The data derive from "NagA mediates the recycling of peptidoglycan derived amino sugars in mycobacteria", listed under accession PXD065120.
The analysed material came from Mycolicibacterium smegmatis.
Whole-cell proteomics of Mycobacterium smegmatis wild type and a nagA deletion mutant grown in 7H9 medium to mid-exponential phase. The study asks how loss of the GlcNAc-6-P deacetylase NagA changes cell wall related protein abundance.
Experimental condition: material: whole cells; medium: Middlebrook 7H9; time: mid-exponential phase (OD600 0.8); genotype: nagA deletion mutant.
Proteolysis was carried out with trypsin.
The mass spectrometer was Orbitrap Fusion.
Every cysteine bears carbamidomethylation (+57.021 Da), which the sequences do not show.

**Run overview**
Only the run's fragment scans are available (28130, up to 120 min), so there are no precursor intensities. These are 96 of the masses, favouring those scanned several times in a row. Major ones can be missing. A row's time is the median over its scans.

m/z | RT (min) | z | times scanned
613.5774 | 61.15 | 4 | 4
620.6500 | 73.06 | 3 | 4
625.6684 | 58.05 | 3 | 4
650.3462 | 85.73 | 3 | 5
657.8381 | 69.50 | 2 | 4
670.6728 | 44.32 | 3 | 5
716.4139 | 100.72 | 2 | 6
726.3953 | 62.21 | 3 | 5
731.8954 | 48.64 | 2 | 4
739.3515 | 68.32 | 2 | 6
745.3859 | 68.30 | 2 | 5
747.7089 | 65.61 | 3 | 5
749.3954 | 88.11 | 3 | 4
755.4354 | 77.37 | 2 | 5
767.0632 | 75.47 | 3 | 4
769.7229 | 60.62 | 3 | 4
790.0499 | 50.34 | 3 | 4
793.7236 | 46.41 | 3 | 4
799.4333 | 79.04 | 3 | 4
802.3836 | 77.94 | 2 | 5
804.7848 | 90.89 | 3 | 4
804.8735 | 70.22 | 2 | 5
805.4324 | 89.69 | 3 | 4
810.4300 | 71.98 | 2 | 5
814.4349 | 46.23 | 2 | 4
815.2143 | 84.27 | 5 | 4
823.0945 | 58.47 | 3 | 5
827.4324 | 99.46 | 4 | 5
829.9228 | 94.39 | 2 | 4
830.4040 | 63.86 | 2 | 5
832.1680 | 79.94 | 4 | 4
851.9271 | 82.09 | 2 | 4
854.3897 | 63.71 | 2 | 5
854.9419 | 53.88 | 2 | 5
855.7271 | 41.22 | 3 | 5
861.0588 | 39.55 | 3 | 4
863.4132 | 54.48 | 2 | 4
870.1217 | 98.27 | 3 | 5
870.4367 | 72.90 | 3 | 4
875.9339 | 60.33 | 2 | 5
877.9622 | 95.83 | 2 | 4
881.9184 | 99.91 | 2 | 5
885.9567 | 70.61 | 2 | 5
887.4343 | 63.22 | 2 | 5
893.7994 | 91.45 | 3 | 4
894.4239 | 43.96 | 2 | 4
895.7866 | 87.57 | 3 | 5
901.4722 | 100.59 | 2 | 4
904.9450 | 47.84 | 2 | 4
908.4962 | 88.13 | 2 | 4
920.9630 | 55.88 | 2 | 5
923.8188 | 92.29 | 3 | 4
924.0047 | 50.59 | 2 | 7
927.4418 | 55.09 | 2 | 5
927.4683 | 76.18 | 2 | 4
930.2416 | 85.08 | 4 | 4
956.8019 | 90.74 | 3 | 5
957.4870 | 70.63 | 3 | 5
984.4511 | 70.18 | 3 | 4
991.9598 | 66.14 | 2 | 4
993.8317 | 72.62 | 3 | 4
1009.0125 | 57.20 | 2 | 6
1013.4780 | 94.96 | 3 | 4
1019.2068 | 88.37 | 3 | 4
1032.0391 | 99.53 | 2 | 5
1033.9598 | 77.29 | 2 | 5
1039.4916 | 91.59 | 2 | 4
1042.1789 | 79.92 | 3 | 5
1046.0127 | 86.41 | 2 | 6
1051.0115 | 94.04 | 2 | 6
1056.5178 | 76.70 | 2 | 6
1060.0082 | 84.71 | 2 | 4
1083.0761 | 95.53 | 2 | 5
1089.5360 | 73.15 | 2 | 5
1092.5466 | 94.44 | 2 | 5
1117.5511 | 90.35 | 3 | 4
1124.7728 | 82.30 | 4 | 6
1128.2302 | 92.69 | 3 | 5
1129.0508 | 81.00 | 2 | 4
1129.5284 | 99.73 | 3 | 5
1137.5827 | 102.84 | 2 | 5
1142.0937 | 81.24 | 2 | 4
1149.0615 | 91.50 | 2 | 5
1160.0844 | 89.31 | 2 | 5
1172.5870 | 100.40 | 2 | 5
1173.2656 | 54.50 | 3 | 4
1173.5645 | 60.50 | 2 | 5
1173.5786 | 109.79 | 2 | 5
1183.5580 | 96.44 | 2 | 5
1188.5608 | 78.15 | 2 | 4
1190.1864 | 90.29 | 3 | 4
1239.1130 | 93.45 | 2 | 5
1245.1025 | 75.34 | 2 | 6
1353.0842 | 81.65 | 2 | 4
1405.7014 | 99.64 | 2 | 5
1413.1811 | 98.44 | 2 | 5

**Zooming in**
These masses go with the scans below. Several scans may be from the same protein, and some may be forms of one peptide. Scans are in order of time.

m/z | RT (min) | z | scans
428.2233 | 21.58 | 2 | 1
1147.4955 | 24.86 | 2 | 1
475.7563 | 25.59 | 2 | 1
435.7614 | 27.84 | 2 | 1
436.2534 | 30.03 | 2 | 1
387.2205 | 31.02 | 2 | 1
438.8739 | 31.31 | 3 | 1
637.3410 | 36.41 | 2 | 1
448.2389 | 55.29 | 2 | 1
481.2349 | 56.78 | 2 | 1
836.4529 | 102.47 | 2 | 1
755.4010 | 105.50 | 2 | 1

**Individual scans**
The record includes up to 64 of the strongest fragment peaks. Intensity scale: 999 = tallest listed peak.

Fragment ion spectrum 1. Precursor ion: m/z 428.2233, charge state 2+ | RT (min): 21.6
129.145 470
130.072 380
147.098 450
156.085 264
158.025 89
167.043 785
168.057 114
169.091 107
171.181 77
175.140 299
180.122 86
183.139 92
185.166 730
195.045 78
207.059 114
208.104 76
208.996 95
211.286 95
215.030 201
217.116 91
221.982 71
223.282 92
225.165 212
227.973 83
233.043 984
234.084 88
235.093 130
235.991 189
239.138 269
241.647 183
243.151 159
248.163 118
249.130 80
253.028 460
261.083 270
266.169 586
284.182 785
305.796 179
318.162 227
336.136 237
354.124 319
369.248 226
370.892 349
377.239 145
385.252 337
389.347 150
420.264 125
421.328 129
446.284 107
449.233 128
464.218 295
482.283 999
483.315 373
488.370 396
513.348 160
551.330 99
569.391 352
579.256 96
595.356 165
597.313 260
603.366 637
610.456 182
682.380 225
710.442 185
Peak annotations:
284.182  y2+ +HK
482.283  y4+ +PT
241.647  y4++
595.356  y5+ +L
261.083  b2+ +EM
266.169  y2-H2O+
Leading candidate: EMLPTHK (confidence 90%)
Source protein: Alpha-maltose-1-phosphate synthase (glgM, A0R2E2)

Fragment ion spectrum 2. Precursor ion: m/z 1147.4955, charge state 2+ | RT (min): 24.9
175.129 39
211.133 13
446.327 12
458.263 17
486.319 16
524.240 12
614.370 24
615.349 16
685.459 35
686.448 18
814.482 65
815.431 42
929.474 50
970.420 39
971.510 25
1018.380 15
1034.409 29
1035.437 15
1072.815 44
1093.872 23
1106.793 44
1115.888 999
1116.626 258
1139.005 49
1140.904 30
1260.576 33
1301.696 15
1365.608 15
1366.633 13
Peak annotations:
614.370  y6+
929.474  y9+ +DEA
1260.576  y12+ +ESD
1034.409  b10+
970.420  b10-CH4SO+
1139.005  precursor-NH3++
Leading candidate: AREEM(+15.99)SGAADESDDEAPAGTIR (confidence 60%); else something unlisted (confidence 40%)
Source protein: Fatty acid synthase (MSMEI_4637, I7GCU8), if the peptide is right

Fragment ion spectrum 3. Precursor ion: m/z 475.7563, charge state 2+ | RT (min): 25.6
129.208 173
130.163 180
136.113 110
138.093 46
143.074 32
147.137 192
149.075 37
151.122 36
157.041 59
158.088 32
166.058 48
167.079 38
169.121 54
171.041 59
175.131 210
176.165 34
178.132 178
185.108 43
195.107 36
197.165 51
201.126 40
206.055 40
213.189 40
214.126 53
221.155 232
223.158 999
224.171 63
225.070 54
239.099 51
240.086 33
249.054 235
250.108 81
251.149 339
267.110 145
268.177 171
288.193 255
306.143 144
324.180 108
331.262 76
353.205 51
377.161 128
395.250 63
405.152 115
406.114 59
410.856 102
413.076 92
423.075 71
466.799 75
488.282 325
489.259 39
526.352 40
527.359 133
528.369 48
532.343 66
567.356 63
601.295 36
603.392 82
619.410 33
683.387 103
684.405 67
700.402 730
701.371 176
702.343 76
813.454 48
Peak annotations:
288.193  y2+ +LR
488.282  y4+ +AE
813.454  y7+ +IPD
251.149  b2+ +HI
158.088  y1-NH3+
223.158  a2+
Leading candidate: HIPDAELR (confidence 99%)
Source protein: Homoserine O-acetyltransferase (MSMEI_6590, I7GG46)

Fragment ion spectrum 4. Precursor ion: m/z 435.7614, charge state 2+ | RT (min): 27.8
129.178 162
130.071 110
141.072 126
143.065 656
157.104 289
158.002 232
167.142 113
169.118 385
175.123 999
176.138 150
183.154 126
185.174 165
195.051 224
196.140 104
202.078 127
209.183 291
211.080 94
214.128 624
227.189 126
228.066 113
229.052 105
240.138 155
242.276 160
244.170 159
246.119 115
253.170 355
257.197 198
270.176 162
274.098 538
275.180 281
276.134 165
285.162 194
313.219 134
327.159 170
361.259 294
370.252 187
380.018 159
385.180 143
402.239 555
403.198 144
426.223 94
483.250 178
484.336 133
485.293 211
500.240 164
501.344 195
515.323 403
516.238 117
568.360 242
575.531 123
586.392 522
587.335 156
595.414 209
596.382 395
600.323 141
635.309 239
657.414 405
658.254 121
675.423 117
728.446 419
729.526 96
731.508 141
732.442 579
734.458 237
Peak annotations:
175.123  y1+ +R
402.239  y4+ +GVA
515.323  y5+ +L
586.392  y6+ +A
657.414  y7+ +A
728.446  y8+ +A
214.128  b3+ +AAA
285.162  b4+ +A
Leading candidate: AAAAALGVAR (confidence 99%)
Source protein: Cys-tRNA(Pro)/Cys-tRNA(Cys) deacylase (MSMEI_1873, I7F9V3)

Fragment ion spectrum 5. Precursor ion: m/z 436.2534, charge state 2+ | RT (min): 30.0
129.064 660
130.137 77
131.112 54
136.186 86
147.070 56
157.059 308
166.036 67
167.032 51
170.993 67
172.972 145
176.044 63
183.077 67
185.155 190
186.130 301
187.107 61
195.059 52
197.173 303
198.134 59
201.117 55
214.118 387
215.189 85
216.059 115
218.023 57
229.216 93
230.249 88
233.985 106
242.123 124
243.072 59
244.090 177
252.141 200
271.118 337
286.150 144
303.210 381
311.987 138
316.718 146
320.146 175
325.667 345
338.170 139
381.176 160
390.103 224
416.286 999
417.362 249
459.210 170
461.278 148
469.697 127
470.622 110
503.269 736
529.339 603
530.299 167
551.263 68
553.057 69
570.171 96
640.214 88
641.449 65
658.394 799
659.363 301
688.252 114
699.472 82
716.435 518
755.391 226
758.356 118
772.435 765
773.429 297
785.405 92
Peak annotations:
529.339  y4+
658.394  y5+ +E
772.435  y6+ +N
214.118  b2+ +VN
286.150  y2-NH3+
755.391  y6-NH3+
186.130  a2+
773.429  y6+ M+1
Leading candidate: VNELLQR (confidence 98%)
Source protein: Uracil-DNA glycosylase (ung, A0QV01)

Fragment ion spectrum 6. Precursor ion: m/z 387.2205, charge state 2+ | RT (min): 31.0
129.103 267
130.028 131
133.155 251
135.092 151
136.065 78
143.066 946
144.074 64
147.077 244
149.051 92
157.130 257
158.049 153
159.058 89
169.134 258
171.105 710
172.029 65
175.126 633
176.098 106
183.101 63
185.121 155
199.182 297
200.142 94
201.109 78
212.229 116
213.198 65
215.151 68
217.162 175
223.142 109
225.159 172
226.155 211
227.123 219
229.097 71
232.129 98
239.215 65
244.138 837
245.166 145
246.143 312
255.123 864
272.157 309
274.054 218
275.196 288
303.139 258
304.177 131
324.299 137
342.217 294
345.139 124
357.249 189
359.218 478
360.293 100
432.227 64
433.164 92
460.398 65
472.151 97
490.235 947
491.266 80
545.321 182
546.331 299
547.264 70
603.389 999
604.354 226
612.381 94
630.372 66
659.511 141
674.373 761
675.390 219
Peak annotations:
359.218  y3+ +SPR
490.235  y4+ +M
674.373  y6+ +AL
Leading candidate: VALMSPR (confidence 90%)
Source protein: Non-ribosomal peptide synthetase (mps1, Q3L892)

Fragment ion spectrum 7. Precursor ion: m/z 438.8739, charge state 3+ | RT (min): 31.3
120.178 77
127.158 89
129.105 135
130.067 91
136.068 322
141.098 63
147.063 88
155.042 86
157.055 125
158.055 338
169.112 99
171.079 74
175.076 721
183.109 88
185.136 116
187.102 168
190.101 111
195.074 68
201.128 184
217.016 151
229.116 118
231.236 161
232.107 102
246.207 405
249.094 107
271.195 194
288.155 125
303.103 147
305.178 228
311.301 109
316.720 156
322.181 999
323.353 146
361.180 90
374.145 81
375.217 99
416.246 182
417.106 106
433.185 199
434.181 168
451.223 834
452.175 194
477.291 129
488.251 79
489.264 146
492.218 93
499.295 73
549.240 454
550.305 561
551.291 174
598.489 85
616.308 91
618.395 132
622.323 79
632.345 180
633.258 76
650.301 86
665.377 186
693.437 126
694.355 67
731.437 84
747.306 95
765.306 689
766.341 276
Peak annotations:
322.181  y2+ +FR
451.223  y3+ +E
550.305  y4+ +V
766.341  y6+ +TD
549.240  b5+
650.301  b6+ +T
765.306  b7+ +D
633.258  b6-NH3+
747.306  b7-H2O+
374.145  b7-H2O++
433.185  precursor-NH3+++
492.218  internal-GRYD
Leading candidate: GGRYDTDVEFR (confidence 99%)
Source protein: Acyl-CoA thioesterase (MSMEI_6047, I7FUC6)

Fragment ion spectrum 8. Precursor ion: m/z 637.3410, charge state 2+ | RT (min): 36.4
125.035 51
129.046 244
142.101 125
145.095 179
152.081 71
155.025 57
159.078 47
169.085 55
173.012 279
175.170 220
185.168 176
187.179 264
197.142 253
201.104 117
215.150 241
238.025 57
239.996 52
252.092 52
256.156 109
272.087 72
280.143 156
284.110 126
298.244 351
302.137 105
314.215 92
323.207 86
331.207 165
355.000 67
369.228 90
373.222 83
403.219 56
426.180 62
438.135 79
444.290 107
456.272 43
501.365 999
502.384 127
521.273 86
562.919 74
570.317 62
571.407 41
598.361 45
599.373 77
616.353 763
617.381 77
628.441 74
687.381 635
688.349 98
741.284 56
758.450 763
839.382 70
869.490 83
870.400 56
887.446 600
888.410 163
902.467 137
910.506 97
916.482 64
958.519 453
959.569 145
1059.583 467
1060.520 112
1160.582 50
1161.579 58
Peak annotations:
331.207  y3+ +GVR
444.290  y4+ +I
616.353  y6+ +N(+0.98)G
687.381  y7+ +A
887.446  y9+ +EA
958.519  y10+ +A
1059.583  y11+ +T
1160.582  y12+ +T
870.400  y9-NH3+
521.273  y11-H2O++
302.137  internal-TAE
1161.579  y12+ M+1
Leading candidate: LTTAEAAN(+0.98)GIGVR (confidence 95%)
Source protein: Uncharacterized protein MSMEG_6518/MSMEI_6344 (MSMEG_6518, A0R6E3)

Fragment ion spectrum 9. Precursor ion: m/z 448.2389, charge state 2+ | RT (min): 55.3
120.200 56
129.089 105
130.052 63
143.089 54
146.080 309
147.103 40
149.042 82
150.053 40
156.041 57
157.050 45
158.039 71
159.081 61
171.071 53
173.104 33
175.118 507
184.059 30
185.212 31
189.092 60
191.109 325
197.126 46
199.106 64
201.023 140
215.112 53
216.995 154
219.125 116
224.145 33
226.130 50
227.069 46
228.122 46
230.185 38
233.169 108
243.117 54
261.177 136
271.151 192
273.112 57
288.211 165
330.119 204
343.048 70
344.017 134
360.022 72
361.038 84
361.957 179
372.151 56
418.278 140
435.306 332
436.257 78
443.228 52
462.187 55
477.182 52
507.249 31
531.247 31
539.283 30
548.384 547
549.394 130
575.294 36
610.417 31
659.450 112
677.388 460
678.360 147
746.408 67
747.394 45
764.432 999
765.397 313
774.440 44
Peak annotations:
175.118  y1+ +R
288.211  y2+ +L
677.388  y5+ +ELF
764.432  y6+ +S
746.408  y6-H2O+
747.394  y6-NH3+
330.119  b3-H2O+
Leading candidate: MSELFLR (confidence 99%)
Source protein: Proline--tRNA ligase (proS, A0QVM0)

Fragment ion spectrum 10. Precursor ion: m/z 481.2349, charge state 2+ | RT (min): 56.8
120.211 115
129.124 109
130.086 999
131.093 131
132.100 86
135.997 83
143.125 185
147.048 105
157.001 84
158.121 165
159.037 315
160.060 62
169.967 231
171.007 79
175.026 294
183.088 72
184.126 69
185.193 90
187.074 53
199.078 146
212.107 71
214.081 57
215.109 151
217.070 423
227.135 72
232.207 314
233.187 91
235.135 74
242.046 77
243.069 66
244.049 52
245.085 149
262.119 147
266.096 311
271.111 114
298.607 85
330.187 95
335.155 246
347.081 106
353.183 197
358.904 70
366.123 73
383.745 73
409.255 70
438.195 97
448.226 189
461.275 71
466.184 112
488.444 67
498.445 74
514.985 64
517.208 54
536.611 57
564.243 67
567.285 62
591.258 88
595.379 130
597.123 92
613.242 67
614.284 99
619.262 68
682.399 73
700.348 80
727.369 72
Peak annotations:
700.348  y7+
262.119  b2+ +FN
614.284  b6+
727.369  b7+ +L
245.085  b2-NH3+
Leading candidate: FNPPASLES (confidence 75%); else something unlisted (confidence 25%)
Source protein: 3-hydroxyacyl-CoA dehydrogenase (MSMEG_5720, A0R465), if the peptide is right

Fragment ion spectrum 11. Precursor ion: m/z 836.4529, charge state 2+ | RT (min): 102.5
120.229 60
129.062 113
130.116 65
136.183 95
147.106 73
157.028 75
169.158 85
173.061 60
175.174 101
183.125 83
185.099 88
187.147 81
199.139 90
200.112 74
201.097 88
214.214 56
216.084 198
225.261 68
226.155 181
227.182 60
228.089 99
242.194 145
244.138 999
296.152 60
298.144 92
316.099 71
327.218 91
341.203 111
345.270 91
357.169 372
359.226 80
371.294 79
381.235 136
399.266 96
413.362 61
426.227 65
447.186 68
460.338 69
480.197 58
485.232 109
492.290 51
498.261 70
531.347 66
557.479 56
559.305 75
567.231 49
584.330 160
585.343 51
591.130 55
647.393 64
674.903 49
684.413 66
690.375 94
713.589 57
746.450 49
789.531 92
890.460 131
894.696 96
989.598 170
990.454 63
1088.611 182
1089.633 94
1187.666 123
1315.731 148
Peak annotations:
559.305  y5+
890.460  y8+ +TVM
1088.611  y10+ +VV
1187.666  y11+ +V
1315.731  y12+ +Q
357.169  b3+ +NEI
485.232  b4+ +Q
226.155  y2-H2O+
585.343  y11-H2O++
Leading candidate: NEIQVVVTVMSLDPK (confidence 90%)
Source protein: Polyribonucleotide nucleotidyltransferase (pnp, A0QVQ5)

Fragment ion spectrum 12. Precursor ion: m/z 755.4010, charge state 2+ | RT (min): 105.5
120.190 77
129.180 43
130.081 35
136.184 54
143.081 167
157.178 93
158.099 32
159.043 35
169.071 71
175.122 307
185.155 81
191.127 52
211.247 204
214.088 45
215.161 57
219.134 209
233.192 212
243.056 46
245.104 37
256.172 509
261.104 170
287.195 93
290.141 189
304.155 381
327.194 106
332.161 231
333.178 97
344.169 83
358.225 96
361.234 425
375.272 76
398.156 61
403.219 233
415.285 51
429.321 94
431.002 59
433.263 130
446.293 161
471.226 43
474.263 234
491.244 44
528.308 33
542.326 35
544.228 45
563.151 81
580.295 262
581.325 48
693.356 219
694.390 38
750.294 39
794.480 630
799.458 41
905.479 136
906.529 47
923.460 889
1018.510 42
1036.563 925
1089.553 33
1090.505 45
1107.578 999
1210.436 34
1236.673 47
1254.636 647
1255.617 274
Peak annotations:
175.122  y1+ +R
304.155  y2+ +E
580.295  y4+ +FE
693.356  y5+ +L
923.460  y7+ +ET
1036.563  y8+ +I
1107.578  y9+ +A
1254.636  y10+ +F
143.081  b2+ +AA
256.172  b3+ +I
403.219  b4+ +F
474.263  b5+ +A
1018.510  y8-H2O+
1089.553  y9-H2O+
1090.505  y9-NH3+
1236.673  y10-H2O+
799.458  b8-H2O+
Leading candidate: AAIFAIETLFEER (confidence 99%)
Source protein: Methionine synthase (metH, A0QZX6)

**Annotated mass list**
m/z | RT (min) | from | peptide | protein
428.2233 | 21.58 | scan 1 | EMLPTHK | glgM
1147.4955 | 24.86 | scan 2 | AREEM(+15.99)SGAADESDDEAPAGTIR (uncertain) | Fatty acid synthase (I7GCU8), if the peptide is right
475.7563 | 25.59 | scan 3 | HIPDAELR | Homoserine O-acetyltransferase (I7GG46)
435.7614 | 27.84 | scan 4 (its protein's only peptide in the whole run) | AAAAALGVAR | Cys-tRNA(Pro)/Cys-tRNA(Cys) deacylase (I7F9V3) (rests on one peptide)
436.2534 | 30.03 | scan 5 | VNELLQR | ung
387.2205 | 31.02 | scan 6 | VALMSPR | mps1
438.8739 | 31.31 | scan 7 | GGRYDTDVEFR | Acyl-CoA thioesterase (I7FUC6)
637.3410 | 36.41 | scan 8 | LTTAEAAN(+0.98)GIGVR | MSMEG_6518
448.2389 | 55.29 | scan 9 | MSELFLR | proS
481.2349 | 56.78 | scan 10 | FNPPASLES (uncertain) | 3-hydroxyacyl-CoA dehydrogenase (A0R465), if the peptide is right
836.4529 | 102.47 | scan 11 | NEIQVVVTVMSLDPK | pnp
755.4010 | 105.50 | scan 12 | AAIFAIETLFEER | metH